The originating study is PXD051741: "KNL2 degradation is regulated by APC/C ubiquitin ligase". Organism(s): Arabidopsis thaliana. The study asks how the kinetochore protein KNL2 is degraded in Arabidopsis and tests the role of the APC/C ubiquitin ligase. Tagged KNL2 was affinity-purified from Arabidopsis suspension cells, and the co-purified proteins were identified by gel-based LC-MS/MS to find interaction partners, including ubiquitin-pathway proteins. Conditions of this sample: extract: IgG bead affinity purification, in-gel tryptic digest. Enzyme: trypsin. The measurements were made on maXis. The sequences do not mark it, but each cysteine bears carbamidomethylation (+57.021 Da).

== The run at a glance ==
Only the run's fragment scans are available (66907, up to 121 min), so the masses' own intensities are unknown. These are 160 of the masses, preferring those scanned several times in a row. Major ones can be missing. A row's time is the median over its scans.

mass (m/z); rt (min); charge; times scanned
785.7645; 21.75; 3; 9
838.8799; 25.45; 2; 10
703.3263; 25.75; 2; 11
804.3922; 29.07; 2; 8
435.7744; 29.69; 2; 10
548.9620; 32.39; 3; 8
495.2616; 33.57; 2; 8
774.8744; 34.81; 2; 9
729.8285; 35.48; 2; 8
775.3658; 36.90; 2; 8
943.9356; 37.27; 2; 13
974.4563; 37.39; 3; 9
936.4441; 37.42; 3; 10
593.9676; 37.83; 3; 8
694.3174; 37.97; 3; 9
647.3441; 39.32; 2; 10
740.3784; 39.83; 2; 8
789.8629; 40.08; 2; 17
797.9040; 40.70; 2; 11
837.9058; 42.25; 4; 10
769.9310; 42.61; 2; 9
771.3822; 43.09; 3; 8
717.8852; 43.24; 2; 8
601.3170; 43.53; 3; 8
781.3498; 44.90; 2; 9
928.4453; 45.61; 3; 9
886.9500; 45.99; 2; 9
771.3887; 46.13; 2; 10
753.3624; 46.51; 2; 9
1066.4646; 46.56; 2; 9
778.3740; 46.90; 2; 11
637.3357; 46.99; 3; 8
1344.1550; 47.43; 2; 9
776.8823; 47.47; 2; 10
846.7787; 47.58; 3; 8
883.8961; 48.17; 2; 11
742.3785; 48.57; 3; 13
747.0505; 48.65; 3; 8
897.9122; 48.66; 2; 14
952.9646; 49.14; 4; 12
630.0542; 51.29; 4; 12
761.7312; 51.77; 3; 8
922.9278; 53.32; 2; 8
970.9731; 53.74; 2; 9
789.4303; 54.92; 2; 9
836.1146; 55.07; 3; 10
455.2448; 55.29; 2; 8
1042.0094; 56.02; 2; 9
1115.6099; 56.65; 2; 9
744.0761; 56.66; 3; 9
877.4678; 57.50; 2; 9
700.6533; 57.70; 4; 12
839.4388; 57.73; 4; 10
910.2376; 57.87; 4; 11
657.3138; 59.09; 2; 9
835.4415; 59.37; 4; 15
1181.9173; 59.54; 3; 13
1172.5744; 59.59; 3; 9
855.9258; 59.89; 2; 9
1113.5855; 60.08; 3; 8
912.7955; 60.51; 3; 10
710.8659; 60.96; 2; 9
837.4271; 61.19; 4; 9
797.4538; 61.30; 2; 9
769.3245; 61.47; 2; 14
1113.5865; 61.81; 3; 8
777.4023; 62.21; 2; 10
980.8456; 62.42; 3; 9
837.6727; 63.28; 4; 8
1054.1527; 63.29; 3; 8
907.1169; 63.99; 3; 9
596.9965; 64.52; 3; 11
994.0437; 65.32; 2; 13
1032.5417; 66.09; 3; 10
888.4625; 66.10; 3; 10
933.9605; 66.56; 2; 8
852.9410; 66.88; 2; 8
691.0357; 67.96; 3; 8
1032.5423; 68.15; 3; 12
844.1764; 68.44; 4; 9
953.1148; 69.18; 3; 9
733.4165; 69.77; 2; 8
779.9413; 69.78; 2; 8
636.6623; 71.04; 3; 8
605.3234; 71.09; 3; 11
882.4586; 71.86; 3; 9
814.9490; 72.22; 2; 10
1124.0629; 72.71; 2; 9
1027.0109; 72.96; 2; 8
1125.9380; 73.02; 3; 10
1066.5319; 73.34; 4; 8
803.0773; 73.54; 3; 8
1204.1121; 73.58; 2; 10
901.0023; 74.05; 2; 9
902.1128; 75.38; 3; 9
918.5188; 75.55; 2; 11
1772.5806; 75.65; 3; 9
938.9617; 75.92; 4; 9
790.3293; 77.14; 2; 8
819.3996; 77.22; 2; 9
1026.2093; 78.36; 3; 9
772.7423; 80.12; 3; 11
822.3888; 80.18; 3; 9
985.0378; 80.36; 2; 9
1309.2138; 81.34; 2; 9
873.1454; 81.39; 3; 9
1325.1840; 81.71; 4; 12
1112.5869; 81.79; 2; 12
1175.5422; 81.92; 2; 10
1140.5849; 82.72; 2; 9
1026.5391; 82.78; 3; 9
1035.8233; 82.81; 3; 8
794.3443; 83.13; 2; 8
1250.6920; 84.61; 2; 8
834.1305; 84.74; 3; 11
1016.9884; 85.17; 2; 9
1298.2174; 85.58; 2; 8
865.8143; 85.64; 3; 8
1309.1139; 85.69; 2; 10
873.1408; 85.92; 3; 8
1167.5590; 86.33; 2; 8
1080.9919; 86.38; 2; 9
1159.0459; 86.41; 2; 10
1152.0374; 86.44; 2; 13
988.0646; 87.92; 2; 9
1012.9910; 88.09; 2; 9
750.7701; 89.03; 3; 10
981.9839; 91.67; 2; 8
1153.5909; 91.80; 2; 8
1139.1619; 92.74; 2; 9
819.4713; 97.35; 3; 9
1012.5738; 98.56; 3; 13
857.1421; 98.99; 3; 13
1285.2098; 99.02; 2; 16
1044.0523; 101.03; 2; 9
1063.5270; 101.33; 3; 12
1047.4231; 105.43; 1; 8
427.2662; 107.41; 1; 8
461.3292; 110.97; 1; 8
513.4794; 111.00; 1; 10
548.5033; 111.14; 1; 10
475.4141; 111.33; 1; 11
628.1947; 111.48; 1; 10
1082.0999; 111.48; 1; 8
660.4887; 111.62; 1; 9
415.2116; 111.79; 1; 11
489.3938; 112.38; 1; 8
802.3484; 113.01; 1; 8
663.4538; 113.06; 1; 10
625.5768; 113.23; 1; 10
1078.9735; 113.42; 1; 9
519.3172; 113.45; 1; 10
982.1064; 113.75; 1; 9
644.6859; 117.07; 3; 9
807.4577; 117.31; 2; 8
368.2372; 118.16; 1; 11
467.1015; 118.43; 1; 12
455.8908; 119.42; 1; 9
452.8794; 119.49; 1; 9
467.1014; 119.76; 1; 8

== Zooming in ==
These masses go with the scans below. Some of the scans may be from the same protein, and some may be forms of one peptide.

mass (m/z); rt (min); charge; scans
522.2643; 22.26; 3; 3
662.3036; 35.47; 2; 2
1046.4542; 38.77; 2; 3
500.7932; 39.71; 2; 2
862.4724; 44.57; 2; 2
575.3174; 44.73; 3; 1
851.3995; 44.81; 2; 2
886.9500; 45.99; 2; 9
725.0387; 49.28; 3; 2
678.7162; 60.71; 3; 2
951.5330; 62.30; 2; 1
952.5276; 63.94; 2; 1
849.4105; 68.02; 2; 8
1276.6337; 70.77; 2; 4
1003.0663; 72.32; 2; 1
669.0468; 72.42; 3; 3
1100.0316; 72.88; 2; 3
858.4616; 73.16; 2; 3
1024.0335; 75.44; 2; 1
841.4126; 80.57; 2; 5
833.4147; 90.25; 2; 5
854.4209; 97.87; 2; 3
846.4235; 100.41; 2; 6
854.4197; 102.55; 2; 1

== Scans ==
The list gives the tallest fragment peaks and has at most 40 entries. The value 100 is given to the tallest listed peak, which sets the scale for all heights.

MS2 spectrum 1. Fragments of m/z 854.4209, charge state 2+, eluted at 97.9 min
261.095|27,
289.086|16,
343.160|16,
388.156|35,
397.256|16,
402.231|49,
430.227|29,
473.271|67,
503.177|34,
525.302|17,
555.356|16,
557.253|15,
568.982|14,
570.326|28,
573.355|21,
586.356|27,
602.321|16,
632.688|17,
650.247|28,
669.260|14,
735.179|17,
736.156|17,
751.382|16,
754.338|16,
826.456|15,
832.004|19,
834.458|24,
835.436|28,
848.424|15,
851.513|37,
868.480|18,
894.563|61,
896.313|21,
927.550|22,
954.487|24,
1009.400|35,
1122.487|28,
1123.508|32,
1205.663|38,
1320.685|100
Assignment: [+26.0157]-DM[+15.9949]VDFMDLLLAPASK
Confidence: 90%
Ion assignments:
- 1320.685: y12
- 473.271: y5
- 402.231: y4
- 1205.663: y11
- 1009.400: b8
- 388.156: b3
- 503.177: b4
- 650.247: b5
- 1122.487: b9
- 586.356: y6
- 261.095: a2
- 927.550: y9
- 896.313: b7
- 289.086: b2

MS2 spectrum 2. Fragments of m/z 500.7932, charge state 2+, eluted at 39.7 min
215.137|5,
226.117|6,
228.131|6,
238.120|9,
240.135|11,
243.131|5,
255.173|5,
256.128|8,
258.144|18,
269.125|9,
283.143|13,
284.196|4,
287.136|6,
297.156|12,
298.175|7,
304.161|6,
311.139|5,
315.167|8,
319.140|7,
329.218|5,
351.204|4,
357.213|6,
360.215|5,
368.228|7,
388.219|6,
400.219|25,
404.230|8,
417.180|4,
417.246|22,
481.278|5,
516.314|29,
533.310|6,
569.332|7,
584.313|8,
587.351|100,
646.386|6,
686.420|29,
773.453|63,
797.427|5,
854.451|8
Assignment: GGLSVAVLER
Confidence: 99%
Ion assignments:
- 587.351: y5
- 773.453: y7
- 516.314: y4
- 686.420: y6
- 400.219: y3-NH3
- 417.246: y3
- 258.144: int GLS
- 297.156: b4-H2O
- 240.135: int GLS-H2O
- 315.167: b4
- 287.136: y2-NH3
- 228.131: b3
- 304.161: y2
- 357.213: int GLSV
- 284.196: int AVL

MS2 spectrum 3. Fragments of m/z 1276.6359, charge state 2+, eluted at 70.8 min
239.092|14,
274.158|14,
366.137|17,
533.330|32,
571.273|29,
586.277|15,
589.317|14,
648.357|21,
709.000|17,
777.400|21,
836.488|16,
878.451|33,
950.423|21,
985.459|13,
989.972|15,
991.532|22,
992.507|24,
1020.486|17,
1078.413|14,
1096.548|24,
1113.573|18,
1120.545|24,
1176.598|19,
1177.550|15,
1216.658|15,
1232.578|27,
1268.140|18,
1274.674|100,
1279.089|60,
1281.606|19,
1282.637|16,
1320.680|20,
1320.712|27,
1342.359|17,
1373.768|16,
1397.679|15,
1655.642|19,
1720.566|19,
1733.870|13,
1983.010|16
Assignment: EAGAEIFTNAEVSEILTEDSSIVK
Confidence: 90%
Ion assignments:
- 878.451: y8
- 533.330: y5
- 571.273: b6
- 1232.578: b12
- 991.532: y9
- 777.400: y7
- 648.357: y6
- 1320.680: y12
- 1176.598: y22++
- 1733.870: y16

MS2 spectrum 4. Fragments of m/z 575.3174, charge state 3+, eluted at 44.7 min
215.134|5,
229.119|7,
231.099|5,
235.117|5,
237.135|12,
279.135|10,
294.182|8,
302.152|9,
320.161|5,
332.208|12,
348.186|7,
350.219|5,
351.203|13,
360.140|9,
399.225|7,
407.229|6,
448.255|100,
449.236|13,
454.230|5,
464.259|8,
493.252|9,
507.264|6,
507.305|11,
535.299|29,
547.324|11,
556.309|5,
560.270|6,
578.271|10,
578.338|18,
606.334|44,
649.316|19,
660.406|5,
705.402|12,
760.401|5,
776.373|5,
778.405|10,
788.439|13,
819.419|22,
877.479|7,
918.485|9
Assignment: HVIGGAAVTEEIVPGFK
Confidence: 99%
Ion assignments:
- 448.255: y4
- 606.334: b7
- 535.299: b6
- 578.338: a7
- 351.203: y3
- 788.439: b9-H2O
- 705.402: b8
- 237.135: b2
- 332.208: b3-H2O
- 507.305: a6
- 547.324: y5
- 302.152: int PGF
- 360.140: int TEE
- 918.485: y8
- 294.182: y2
- 464.259: b5
- 231.099: int TE
- 350.219: b3
- 660.406: y6

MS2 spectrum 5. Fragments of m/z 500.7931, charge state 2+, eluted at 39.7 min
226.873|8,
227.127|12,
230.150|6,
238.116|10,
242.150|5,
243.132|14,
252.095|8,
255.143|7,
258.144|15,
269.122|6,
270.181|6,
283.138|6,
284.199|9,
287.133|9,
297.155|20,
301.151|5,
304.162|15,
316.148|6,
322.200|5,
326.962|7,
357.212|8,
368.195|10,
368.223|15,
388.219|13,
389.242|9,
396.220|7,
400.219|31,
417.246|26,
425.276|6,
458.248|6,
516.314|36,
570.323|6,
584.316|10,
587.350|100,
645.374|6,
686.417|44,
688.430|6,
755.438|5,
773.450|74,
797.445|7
The same precursor as scan 2 and at about the same time. The peaks in common include scan 2's y2, y3, y4, y5, y6 and y7.
Assignment: GGLSVAVLER
Confidence: 99%
Ion assignments:
- 587.350: y5
- 773.450: y7
- 686.417: y6
- 516.314: y4
- 400.219: y3-NH3
- 417.246: y3
- 297.155: b4-H2O
- 304.162: y2
- 258.144: int GLS
- 243.132: int LE
- 287.133: y2-NH3
- 284.199: int AVL
- 357.212: int GLSV
- 396.220: b5-H2O
- 570.323: y5-NH3
- 270.181: int VAV
- 755.438: y7-H2O

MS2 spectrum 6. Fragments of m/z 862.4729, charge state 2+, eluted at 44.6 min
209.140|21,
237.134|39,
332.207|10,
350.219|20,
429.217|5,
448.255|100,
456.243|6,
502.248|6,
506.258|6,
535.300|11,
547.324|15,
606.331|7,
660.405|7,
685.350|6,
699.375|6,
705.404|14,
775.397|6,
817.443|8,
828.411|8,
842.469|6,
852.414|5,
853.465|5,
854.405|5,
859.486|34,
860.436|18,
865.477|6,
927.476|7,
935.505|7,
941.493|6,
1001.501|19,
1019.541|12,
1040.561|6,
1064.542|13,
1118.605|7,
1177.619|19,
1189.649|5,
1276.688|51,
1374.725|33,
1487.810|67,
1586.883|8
Same neutral mass as scan 4, in a different charge state and at about the same time. Shared peaks include that scan's b2, b3, b6, b7, b8, y4, y5 and y6.
Assignment: HVIGGAAVTEEIVPGFK
Confidence: 99%
Ion assignments:
- 448.255: y4
- 1487.810: y15
- 1276.688: b13
- 237.134: b2
- 1374.725: y14
- 209.140: a2
- 350.219: b3
- 1177.619: b12
- 547.324: y5
- 705.404: b8
- 1064.542: b11
- 1019.541: y9
- 535.300: b6
- 332.207: b3-H2O
- 1586.883: y16
- 1118.605: y10
- 606.331: b7
- 660.405: y6
- 853.465: precursor-H2O++
- 1189.649: y11

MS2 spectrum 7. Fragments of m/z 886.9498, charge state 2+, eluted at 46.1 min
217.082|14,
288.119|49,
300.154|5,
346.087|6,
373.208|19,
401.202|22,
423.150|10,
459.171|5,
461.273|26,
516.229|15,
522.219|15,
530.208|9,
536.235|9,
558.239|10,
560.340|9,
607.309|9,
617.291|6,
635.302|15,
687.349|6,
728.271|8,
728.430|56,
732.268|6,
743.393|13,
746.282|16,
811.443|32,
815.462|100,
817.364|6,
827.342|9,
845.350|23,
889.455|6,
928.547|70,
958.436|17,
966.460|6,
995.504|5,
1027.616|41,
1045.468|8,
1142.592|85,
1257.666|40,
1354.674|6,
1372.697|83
Assignment: EAESISNNIQRQQQK
Confidence: 40%
Not ruled out: VTEASALFDVMYNRR as its M+1 isotope - 5%; something unlisted - 55%
Ion assignments for the first candidate:
- 815.462: y6
- 928.547: y7
- 288.119: int AES
- 845.350: b8
- 401.202: int AESI
- 958.436: b9
- 827.342: b8-H2O
- 817.364: a8

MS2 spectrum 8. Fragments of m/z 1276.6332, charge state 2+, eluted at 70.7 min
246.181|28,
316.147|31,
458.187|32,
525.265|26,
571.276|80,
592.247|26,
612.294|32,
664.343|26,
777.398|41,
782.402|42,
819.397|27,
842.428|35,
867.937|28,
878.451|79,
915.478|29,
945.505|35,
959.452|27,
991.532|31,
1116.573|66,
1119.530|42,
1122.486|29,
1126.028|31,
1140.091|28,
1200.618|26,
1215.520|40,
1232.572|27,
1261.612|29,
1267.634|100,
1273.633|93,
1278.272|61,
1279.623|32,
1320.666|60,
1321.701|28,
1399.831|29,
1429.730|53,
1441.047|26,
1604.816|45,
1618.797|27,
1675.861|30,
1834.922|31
Same precursor as scan 3 and at about the same time. The peaks in common include scan 3's b6, b12, y7, y8, y9 and y12.
Assignment: EAGAEIFTNAEVSEILTEDSSIVK
Confidence: 90%
Ion assignments:
- 1267.634: precursor-H2O++
- 571.276: b6
- 878.451: y8
- 1320.666: y12
- 777.398: y7
- 458.187: b5
- 991.532: y9
- 1834.922: y17
- 246.181: y2
- 819.397: b8
- 1232.572: b12

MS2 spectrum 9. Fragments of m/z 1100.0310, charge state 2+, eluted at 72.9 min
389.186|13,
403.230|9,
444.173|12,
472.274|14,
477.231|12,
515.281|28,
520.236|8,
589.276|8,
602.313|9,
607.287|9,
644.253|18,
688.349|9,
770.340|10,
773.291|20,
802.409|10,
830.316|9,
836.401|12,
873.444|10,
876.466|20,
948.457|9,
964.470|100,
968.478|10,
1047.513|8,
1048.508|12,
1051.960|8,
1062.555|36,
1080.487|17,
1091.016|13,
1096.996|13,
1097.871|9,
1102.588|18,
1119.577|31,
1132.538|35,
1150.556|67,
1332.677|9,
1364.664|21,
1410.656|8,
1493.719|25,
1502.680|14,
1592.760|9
Assignment: GIWSYVEGGMGSVSMAIANAAK
Confidence: 90%
Ion assignments:
- 1062.555: y11
- 1119.577: y12
- 1493.719: y16
- 1364.664: y15
- 876.466: y9
- 1080.487: b10
- 389.186: int VSMA
- 1091.016: precursor-H2O++
- 688.349: b6-H2O
- 1592.760: y17
- 403.230: y4
- 607.287: b5
- 589.276: b5-H2O
- 1410.656: b14

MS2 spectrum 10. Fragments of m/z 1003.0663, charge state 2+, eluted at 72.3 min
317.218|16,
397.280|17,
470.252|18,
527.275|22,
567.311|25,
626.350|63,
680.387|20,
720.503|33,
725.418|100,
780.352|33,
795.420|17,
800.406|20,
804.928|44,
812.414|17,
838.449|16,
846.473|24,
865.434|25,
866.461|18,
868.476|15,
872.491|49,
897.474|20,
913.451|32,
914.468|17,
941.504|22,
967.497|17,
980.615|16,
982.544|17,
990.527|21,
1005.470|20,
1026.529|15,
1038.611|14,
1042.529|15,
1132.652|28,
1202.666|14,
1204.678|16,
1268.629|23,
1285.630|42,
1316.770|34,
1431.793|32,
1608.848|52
Assignment: VILAPILQMLNDPNQAVR
Confidence: 60%
Not ruled out: something unlisted - 40%
Ion assignments:
- 1608.848: y14
- 804.928: y14++
- 1285.630: y11
- 720.503: b7
- 913.451: y8
- 397.280: b4
- 1026.529: y9

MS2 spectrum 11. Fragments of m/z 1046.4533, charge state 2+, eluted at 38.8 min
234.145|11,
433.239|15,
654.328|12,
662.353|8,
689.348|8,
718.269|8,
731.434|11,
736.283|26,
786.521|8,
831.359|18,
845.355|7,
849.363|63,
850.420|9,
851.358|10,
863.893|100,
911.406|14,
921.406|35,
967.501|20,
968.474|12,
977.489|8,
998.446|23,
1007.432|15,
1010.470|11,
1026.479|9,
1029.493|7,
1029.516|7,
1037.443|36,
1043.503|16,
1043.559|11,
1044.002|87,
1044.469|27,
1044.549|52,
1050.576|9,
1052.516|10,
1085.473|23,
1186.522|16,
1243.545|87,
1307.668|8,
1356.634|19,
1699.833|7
Assignment: SYDPSDAIGTSSEEGYAGASK
Confidence: 99%
Ion assignments:
- 863.893: y18++
- 1243.545: y13
- 849.363: b8
- 1037.443: precursor-H2O++
- 921.406: y19++
- 736.283: b7
- 998.446: y10
- 1085.473: y11
- 1356.634: y14
- 831.359: b8-H2O
- 1186.522: y12
- 1007.432: b10
- 433.239: y5
- 911.406: y9
- 234.145: y2
- 718.269: b7-H2O

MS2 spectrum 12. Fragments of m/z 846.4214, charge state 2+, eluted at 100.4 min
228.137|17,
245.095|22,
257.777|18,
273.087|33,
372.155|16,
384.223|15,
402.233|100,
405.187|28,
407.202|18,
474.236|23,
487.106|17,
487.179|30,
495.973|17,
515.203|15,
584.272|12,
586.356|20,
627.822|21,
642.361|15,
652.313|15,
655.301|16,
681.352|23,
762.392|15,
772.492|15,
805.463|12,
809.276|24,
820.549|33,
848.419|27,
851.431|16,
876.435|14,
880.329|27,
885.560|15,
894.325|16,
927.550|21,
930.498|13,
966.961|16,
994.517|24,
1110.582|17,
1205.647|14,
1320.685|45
Relative to scan 1, the neutral mass is about 16.00 Da lighter. The peaks in common include scan 1's y4, y6, y9, y11 and y12. Shifted by that mass: that scan's b2 to 273.087, b3 to 372.155, b4 to 487.179, b7 to 880.329.
Assignment: [+26.0157]-DMVDFMDLLLAPASK
Confidence: 85%
Not ruled out: something unlisted - 15%
Ion assignments:
- 402.233: y4
- 1320.685: y12
- 273.087: b2
- 487.179: b4
- 880.329: b7
- 245.095: a2
- 927.550: y9
- 586.356: y6
- 372.155: b3
- 384.223: y4-H2O
- 1205.647: y11

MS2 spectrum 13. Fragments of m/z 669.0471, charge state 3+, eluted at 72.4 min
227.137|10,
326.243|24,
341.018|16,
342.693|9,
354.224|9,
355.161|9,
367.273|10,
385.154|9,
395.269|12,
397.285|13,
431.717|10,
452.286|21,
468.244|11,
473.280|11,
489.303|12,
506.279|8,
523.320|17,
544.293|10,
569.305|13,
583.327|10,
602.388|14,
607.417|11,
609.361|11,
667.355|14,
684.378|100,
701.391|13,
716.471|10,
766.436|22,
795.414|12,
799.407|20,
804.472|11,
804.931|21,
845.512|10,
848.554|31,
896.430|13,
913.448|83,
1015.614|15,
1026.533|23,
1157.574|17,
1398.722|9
Assignment: VILAPILQMLNDPNQAVR
Confidence: 99%
Ion assignments:
- 684.378: y6
- 913.448: y8
- 848.554: b8
- 326.243: b3
- 1026.533: y9
- 804.931: y14++
- 452.286: int PILQ
- 799.407: y7
- 1157.574: y10
- 667.355: y6-NH3
- 896.430: y8-NH3
- 397.285: b4
- 607.417: b6
- 473.280: y4
- 583.327: int PILQM
- 342.693: y6++
- 1398.722: y12

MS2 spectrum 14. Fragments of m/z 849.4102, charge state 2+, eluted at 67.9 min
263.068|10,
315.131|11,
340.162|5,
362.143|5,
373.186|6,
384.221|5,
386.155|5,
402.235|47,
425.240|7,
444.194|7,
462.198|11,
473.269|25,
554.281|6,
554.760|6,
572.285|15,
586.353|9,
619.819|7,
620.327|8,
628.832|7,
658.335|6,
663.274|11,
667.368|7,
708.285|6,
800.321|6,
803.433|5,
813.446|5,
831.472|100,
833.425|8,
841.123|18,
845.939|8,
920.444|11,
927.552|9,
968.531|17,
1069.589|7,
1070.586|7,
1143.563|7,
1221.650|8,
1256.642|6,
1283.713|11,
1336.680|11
Relative to scan 1, this peptide measures about 10.02 Da lighter. The peaks in common include that scan's y4, y5, y6 and y9.
Assignment: DM[+15.9949]VDFM[+15.9949]DLLLAPASK
Confidence: 99%
Ion assignments:
- 402.235: y4
- 473.269: y5
- 1336.680: y12
- 263.068: b2
- 927.552: y9
- 586.353: y6
- 1221.650: y11
- 384.221: y4-H2O
- 362.143: b3

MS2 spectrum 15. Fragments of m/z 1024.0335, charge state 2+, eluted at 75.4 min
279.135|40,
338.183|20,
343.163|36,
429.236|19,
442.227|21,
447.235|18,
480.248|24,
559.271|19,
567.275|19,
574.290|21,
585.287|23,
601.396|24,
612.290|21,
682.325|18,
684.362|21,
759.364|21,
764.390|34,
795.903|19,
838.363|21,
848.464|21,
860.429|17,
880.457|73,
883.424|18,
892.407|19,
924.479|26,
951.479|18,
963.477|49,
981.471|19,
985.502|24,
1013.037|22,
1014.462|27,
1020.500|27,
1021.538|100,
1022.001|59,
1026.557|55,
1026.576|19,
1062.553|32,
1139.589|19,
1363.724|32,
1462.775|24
Assignment: SLSPAEVTSLVDSCLDLLK
Confidence: 90%
Ion assignments:
- 880.457: y16++
- 963.477: y8
- 1062.553: y9
- 1363.724: y12
- 985.502: b10
- 1462.775: y13
- 601.396: y5
- 585.287: b6
- 684.362: b7
- 848.464: y7
- 567.275: b6-H2O

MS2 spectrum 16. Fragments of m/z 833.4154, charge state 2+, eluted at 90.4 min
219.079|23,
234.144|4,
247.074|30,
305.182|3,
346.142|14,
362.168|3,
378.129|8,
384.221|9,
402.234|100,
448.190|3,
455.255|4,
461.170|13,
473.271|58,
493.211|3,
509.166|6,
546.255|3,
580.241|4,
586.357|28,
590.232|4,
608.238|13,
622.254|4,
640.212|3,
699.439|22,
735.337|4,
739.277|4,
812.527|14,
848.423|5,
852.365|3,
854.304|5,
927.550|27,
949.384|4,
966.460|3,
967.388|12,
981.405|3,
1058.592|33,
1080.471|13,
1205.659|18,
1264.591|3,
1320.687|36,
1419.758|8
Compared with scan 12, the neutral mass is about 26.01 Da lighter. Recurring here: that scan's y4, y6, y9, y11 and y12. Shifted by that mass: scan 12's b2 to 247.074, b3 to 346.142, b4 to 461.170, b7 to 854.304.
Assignment: DMVDFMDLLLAPASK
Confidence: 99%
Ion assignments:
- 402.234: y4
- 473.271: y5
- 1320.687: y12
- 1058.592: y10
- 247.074: b2
- 586.357: y6
- 927.550: y9
- 219.079: a2
- 699.439: y7
- 1205.659: y11
- 346.142: b3
- 812.527: y8
- 1080.471: b9
- 608.238: b5
- 461.170: b4
- 967.388: b8
- 384.221: y4-H2O
- 1419.758: y13
- 509.166: int DFMD
- 854.304: b7
- 739.277: b6
- 949.384: b8-H2O
- 590.232: b5-H2O
- 234.144: y2
- 580.241: a5
- 305.182: y3
- 493.211: int MVDF
- 1264.591: b11
- 362.168: int VDF

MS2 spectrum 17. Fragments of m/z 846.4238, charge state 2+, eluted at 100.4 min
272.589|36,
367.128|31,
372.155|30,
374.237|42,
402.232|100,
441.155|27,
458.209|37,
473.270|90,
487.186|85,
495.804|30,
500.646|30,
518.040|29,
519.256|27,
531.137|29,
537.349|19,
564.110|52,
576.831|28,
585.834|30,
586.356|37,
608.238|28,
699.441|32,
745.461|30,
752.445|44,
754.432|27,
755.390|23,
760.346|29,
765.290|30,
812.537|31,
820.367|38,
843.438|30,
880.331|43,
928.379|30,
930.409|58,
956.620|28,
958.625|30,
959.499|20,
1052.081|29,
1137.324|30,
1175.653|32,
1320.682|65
Same precursor as scan 12 and at about the same time. Shared peaks include scan 12's b3, b4, b7, y4, y6 and y12.
Assignment: [+26.0157]-DMVDFMDLLLAPASK
Confidence: 90%
Ion assignments:
- 402.232: y4
- 473.270: y5
- 487.186: b4
- 1320.682: y12
- 880.331: b7
- 586.356: y6
- 699.441: y7
- 812.537: y8
- 765.290: b6
- 372.155: b3

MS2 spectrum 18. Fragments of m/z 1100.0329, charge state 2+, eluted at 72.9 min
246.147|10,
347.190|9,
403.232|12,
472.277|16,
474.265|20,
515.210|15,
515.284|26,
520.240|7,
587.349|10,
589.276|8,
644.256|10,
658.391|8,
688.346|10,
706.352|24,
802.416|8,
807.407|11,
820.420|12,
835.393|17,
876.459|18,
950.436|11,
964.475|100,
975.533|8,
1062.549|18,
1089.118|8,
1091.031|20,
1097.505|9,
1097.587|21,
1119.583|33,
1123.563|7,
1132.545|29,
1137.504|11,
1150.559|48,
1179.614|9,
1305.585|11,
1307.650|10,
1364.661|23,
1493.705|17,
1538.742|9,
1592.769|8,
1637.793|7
The same precursor as scan 9 and at about the same time. Shared peaks include scan 9's y4, y9, y11, y12, y15, y16 and y17.
Assignment: GIWSYVEGGMGSVSMAIANAAK
Confidence: 99%
Ion assignments:
- 1119.583: y12
- 706.352: b6
- 1364.661: y15
- 474.265: y5
- 1091.031: precursor-H2O++
- 1062.549: y11
- 876.459: y9
- 835.393: b7
- 1493.705: y16
- 403.232: y4
- 807.407: a7
- 1305.585: b13-H2O
- 1137.504: b11
- 587.349: y6
- 1307.650: y14
- 688.346: b6-H2O
- 589.276: b5-H2O
- 1592.769: y17
- 975.533: y10
- 658.391: y7

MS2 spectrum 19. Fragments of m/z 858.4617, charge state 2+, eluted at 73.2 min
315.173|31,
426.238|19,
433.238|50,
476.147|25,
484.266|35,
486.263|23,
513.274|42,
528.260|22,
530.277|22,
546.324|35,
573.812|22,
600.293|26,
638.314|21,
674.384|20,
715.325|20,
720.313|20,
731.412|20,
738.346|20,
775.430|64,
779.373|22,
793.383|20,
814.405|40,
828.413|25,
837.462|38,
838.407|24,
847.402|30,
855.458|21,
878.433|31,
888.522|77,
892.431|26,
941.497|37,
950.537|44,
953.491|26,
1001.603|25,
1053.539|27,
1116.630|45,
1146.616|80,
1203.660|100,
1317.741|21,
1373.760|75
Assignment: N[+0.9840]GGLGLSDIITQIQASK
Confidence: 95%
Ion assignments:
- 1203.660: y11
- 888.522: y8
- 1373.760: y13
- 775.430: y7
- 433.238: y4
- 1116.630: y10
- 513.274: b6
- 941.497: b10
- 546.324: y5
- 600.293: b7
- 1001.603: y9
- 828.413: b9
- 715.325: b8
- 674.384: y6

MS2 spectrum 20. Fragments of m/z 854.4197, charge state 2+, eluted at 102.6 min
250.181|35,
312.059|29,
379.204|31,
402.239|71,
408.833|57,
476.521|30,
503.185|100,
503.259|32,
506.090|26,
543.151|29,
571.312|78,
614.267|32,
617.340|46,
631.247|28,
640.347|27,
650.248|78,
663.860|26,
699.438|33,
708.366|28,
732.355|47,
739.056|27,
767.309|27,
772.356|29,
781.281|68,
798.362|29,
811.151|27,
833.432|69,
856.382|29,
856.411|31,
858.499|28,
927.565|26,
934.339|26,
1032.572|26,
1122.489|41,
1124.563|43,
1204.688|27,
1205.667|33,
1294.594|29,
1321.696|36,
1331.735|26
Assignment: [+42.0106]-DMVDFMDLLLAPASK
Confidence: 40%
Not ruled out: something unlisted - 60%
Ion assignments:
- 503.185: b4
- 650.248: b5
- 402.239: y4
- 781.281: b6
- 1122.489: b9
- 1205.667: y11
- 699.438: y7
- 927.565: y9

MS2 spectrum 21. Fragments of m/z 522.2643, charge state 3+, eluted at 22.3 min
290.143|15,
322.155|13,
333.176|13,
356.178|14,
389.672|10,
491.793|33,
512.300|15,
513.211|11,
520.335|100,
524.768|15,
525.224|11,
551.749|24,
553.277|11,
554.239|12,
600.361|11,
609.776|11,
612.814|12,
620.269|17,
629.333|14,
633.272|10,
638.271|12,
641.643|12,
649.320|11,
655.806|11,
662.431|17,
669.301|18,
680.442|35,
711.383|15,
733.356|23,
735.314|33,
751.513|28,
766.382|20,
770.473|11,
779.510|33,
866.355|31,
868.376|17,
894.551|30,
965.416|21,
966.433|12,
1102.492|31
Assignment: VLLHHVMGETDGEK
Confidence: 99%
Ion assignments:
- 735.314: y7
- 866.355: y8
- 1102.492: y10
- 551.749: y10++
- 733.356: y13++
- 965.416: y9
- 620.269: y11++
- 333.176: y3
- 600.361: b5

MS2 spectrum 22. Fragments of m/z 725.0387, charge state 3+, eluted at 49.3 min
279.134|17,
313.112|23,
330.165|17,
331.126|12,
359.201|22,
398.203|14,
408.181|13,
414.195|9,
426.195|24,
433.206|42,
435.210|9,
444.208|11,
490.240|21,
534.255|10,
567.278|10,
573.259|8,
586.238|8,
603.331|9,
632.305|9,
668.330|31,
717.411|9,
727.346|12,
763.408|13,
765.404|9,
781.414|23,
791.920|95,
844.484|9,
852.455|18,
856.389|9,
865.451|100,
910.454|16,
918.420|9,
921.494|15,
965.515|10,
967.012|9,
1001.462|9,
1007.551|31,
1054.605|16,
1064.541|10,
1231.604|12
Assignment: ENSLFGGDADITEKPIEPIK
Confidence: 90%
Ion assignments:
- 865.451: y16++
- 791.920: y15++
- 426.195: b4-H2O
- 313.112: b3-H2O
- 330.165: int DIT
- 1054.605: y9
- 763.408: y14++
- 331.126: b3
- 444.208: b4
- 965.515: y18++

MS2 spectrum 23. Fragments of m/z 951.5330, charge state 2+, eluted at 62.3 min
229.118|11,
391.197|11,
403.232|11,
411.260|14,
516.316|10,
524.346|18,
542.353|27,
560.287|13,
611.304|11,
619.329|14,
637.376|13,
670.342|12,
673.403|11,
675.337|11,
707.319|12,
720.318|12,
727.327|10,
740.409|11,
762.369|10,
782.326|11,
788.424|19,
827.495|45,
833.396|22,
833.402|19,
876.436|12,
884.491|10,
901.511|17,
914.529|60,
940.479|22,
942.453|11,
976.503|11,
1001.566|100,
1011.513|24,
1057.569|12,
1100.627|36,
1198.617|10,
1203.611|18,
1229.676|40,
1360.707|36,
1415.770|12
Assignment: LLTTLMEVSSPTIIVER
Confidence: 99%
Ion assignments:
- 1001.566: y9
- 914.529: y8
- 827.495: y7
- 1229.676: y11
- 1360.707: y12
- 1100.627: y10
- 542.353: b5
- 524.346: b5-H2O
- 901.511: b8
- 411.260: b4-H2O
- 1057.569: b10-H2O
- 403.232: y3
- 229.118: int EV
- 673.403: b6
- 516.316: y4

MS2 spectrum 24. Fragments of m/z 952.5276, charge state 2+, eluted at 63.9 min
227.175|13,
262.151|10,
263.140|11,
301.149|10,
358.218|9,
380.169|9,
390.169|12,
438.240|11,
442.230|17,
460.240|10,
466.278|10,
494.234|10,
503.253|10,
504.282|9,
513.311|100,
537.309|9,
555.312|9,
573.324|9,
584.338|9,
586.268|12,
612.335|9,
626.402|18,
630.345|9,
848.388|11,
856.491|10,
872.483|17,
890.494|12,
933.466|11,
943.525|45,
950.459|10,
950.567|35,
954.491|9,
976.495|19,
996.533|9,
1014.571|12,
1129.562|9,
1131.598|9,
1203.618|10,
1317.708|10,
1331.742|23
Assignment: TVTSAIGLFASTELPLQR
Confidence: 90%
Ion assignments:
- 513.311: y4
- 943.525: y8
- 1331.742: y12
- 626.402: y5
- 442.230: b5-H2O
- 872.483: b9-H2O
- 890.494: b9
- 1014.571: y9
- 460.240: b5
- 856.491: y7
- 1131.598: b12-H2O
- 996.533: y9-H2O
- 612.335: b7-H2O
- 630.345: b7
- 555.312: b6-H2O
- 573.324: b6

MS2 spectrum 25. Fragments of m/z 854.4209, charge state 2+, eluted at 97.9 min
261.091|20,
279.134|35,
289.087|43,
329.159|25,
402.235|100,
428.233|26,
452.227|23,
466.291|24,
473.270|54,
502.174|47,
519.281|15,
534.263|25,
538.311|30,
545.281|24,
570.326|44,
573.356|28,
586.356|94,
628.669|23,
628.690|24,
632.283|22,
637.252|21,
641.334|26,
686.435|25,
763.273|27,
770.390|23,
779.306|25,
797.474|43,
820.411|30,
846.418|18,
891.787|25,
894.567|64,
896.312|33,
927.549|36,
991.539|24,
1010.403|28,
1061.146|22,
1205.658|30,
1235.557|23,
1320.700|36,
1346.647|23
Same precursor as scan 1 and at about the same time. The peaks in common include that scan's b2, b7, y4, y5, y6, y9, y11 and y12.
Assignment: [+26.0157]-DM[+15.9949]VDFMDLLLAPASK
Confidence: 80%
Not ruled out: something unlisted - 20%
Ion assignments:
- 402.235: y4
- 586.356: y6
- 473.270: y5
- 289.087: b2
- 1320.700: y12
- 927.549: y9
- 896.312: b7
- 1205.658: y11
- 763.273: b6-H2O
- 1235.557: b10
- 261.091: a2

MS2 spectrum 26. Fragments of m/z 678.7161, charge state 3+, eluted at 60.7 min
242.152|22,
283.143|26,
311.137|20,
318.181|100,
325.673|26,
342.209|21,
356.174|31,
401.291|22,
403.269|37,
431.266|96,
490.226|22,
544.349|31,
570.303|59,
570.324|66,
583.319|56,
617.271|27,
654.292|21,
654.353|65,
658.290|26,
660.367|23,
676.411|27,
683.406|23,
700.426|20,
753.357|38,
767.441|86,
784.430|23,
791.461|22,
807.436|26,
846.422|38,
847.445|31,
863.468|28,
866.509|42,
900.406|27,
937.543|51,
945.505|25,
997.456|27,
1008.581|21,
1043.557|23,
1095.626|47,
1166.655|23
Assignment: VSQGALQALASAAVLAGEHLK
Confidence: 90%
Ion assignments:
- 767.441: y7
- 654.353: y6
- 583.319: y5
- 937.543: y9
- 1095.626: y11
- 866.509: y8
- 1166.655: y12
- 1008.581: y10

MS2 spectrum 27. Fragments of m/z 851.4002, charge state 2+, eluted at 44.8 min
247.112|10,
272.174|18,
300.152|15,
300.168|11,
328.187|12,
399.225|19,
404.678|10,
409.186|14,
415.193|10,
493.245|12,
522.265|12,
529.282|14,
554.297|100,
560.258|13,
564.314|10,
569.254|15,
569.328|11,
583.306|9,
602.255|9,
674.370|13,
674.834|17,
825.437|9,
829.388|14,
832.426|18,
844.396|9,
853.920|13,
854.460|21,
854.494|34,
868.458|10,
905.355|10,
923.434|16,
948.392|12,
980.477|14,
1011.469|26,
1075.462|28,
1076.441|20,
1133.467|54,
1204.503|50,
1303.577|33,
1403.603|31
Assignment: VEGLVAGGATDYSCFR
Confidence: 90%
Ion assignments:
- 1133.467: y10
- 1204.503: y11
- 1303.577: y12
- 1076.441: y9
- 399.225: b4
- 569.254: y4
- 948.392: y7
- 569.328: b6

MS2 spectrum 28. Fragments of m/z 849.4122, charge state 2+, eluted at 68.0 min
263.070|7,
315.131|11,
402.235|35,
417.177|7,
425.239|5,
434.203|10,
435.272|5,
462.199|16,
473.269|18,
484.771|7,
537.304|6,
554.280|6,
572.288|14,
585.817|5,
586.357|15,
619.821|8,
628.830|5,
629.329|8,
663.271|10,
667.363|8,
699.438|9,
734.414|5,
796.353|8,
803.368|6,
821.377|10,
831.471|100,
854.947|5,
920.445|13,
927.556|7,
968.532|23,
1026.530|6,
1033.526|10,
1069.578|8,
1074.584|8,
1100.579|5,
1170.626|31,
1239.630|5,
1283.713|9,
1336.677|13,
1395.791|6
Same precursor as scan 14 and at about the same time. The peaks in common include that scan's b2, y4, y5, y6, y9 and y12.
Assignment: DM[+15.9949]VDFM[+15.9949]DLLLAPASK
Confidence: 99%
Ion assignments:
- 402.235: y4
- 473.269: y5
- 586.357: y6
- 1336.677: y12
- 699.438: y7
- 1074.584: y10
- 927.556: y9
- 263.070: b2

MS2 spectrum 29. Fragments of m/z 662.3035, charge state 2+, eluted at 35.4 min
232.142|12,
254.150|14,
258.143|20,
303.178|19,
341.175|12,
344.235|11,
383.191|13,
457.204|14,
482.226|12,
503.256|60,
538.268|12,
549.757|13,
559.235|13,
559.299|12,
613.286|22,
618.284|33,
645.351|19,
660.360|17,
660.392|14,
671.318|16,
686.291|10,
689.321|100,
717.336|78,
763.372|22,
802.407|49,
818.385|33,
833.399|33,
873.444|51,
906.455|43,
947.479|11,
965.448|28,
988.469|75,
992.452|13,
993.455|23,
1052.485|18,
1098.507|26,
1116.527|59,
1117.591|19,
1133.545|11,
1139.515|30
Assignment: SPSSFTPCLDGR
Confidence: 99%
Ion assignments:
- 717.336: y6
- 818.385: y7
- 1139.515: y10
- 965.448: y8
- 1052.485: y9
- 232.142: y2

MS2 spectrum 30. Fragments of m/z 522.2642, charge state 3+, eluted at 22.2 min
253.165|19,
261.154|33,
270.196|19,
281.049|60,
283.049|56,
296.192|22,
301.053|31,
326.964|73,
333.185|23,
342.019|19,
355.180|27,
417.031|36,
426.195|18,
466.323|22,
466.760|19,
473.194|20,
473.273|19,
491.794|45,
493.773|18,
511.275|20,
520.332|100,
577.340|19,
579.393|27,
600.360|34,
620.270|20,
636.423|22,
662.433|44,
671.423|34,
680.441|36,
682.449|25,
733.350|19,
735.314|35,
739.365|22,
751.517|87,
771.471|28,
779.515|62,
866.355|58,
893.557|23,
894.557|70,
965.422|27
Same precursor as scan 21 and at about the same time. Recurring here: that scan's b5, y7, y8, y9, y11++ and y13++.
Assignment: VLLHHVMGETDGEK
Confidence: 90%
Ion assignments:
- 866.355: y8
- 735.314: y7
- 600.360: b5
- 965.422: y9
- 620.270: y11++
- 733.350: y13++

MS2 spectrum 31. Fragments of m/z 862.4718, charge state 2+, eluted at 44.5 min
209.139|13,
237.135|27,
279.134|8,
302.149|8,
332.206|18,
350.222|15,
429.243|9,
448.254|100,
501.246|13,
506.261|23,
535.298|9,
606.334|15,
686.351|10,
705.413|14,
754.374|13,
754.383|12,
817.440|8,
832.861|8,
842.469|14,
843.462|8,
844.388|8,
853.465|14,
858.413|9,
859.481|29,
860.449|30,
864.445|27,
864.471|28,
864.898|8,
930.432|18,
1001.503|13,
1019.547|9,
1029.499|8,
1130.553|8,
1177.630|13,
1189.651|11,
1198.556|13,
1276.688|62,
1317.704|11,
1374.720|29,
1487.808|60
The same neutral mass as scan 4, at another charge and at about the same time. Recurring here: scan 4's b2, b3, b6, b7, b8 and y4.
Assignment: HVIGGAAVTEEIVPGFK
Confidence: 99%
Ion assignments:
- 448.254: y4
- 1276.688: b13
- 1487.808: y15
- 1374.720: y14
- 237.135: b2
- 332.206: b3-H2O
- 606.334: b7
- 350.222: b3
- 853.465: precursor-H2O++
- 705.413: b8
- 1177.630: b12
- 209.139: a2
- 1189.651: y11
- 1317.704: y13
- 1019.547: y9
- 535.298: b6
- 302.149: int PGF

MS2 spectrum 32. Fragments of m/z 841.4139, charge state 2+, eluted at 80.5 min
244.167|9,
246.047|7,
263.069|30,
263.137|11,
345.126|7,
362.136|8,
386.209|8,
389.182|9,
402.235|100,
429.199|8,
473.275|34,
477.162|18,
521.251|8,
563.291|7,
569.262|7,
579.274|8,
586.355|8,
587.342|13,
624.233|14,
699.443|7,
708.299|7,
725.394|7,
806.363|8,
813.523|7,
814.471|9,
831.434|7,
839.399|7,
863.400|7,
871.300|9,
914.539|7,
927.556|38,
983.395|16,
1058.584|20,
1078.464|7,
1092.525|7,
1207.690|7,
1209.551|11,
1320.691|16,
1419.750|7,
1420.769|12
Compared with scan 14, this peptide measures about 15.99 Da lighter. The peaks in common include that scan's b2, b3, y4, y5, y6 and y9. Moved by the same mass: scan 14's y12 to 1320.691.
Assignment: DM[+15.9949]VDFMDLLLAPASK
Confidence: 99%
Ion assignments:
- 402.235: y4
- 927.556: y9
- 473.275: y5
- 263.069: b2
- 1058.584: y10
- 477.162: b4
- 983.395: b8
- 1320.691: y12
- 624.233: b5
- 1209.551: b10
- 362.136: b3
- 586.355: y6
- 1078.464: b9-H2O
- 699.443: y7
- 1419.750: y13

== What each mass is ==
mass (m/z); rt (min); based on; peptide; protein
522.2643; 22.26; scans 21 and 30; VLLHHVMGETDGEK; Pyridine nucleotide-disulfide oxidoreductase domain-containing protein 2 (A0A654G9F4)
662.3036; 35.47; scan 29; SPSSFTPCLDGR; Pyridine nucleotide-disulfide oxidoreductase domain-containing protein 2 (A0A654G9F4)
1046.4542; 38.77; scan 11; SYDPSDAIGTSSEEGYAGASK; CLASP
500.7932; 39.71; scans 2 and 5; GGLSVAVLER; Pyridine nucleotide-disulfide oxidoreductase domain-containing protein 2 (A0A654G9F4)
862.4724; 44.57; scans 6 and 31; HVIGGAAVTEEIVPGFK; Pyridine nucleotide-disulfide oxidoreductase domain-containing protein 2 (A0A654G9F4)
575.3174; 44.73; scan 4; HVIGGAAVTEEIVPGFK; Pyridine nucleotide-disulfide oxidoreductase domain-containing protein 2 (A0A654G9F4)
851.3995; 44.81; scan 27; VEGLVAGGATDYSCFR; CLASP
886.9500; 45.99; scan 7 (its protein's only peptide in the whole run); EAESISNNIQRQQQK (only a guess); F20B24.9 (Q9SGY4), if the peptide is right (rests on one peptide)
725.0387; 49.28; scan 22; ENSLFGGDADITEKPIEPIK; CLASP
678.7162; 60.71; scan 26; VSQGALQALASAAVLAGEHLK; CLASP
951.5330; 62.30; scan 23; LLTTLMEVSSPTIIVER; CLASP
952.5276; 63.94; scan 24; TVTSAIGLFASTELPLQR; CLASP
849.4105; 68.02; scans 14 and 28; DM[+15.9949]VDFM[+15.9949]DLLLAPASK; Pyridine nucleotide-disulfide oxidoreductase domain-containing protein 2 (A0A654G9F4)
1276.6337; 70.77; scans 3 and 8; EAGAEIFTNAEVSEILTEDSSIVK; Pyridine nucleotide-disulfide oxidoreductase domain-containing protein 2 (A0A654G9F4)
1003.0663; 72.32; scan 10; VILAPILQMLNDPNQAVR (uncertain); CLASP, if the peptide is right
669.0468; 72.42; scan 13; VILAPILQMLNDPNQAVR; CLASP
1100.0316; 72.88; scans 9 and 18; GIWSYVEGGMGSVSMAIANAAK; Pyridine nucleotide-disulfide oxidoreductase domain-containing protein 2 (A0A654G9F4)
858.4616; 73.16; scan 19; N[+0.9840]GGLGLSDIITQIQASK; CLASP
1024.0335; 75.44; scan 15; SLSPAEVTSLVDSCLDLLK; CLASP
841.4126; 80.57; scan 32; DM[+15.9949]VDFMDLLLAPASK; Pyridine nucleotide-disulfide oxidoreductase domain-containing protein 2 (A0A654G9F4)
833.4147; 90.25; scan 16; DMVDFMDLLLAPASK; Pyridine nucleotide-disulfide oxidoreductase domain-containing protein 2 (A0A654G9F4)
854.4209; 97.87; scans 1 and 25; [+26.0157]-DM[+15.9949]VDFMDLLLAPASK; Pyridine nucleotide-disulfide oxidoreductase domain-containing protein 2 (A0A654G9F4)
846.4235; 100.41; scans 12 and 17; [+26.0157]-DMVDFMDLLLAPASK; Pyridine nucleotide-disulfide oxidoreductase domain-containing protein 2 (A0A654G9F4)
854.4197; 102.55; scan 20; [+42.0106]-DMVDFMDLLLAPASK (only a guess); Pyridine nucleotide-disulfide oxidoreductase domain-containing protein 2 (A0A654G9F4), if the peptide is right

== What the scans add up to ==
- Scans 1, 2, 3, 4, 5, 6, 8, 9, 12, 14, 16, 17, 18, 21, 28, 29, 30, 31 and 32: 7 peptides of Pyridine nucleotide-disulfide oxidoreductase domain-containing protein 2 (AN1_LOCUS25204, A0A654G9F4). These scans cover residues 35-44, 46-62, 94-105, 191-205 and 240-299 of its 556 residues. Scans 20 and 25 may belong here too.
- Scans 11, 13, 15, 19, 22, 23, 24, 26 and 27: 9 peptides of CLIP-associated protein (CLASP, Q8RWY6). These scans cover residues 33-51, 57-77, 105-121, 141-176, 257-276, 310-325, 657-673 and 1040-1060 of its 1439 residues. Scan 10 may belong here too.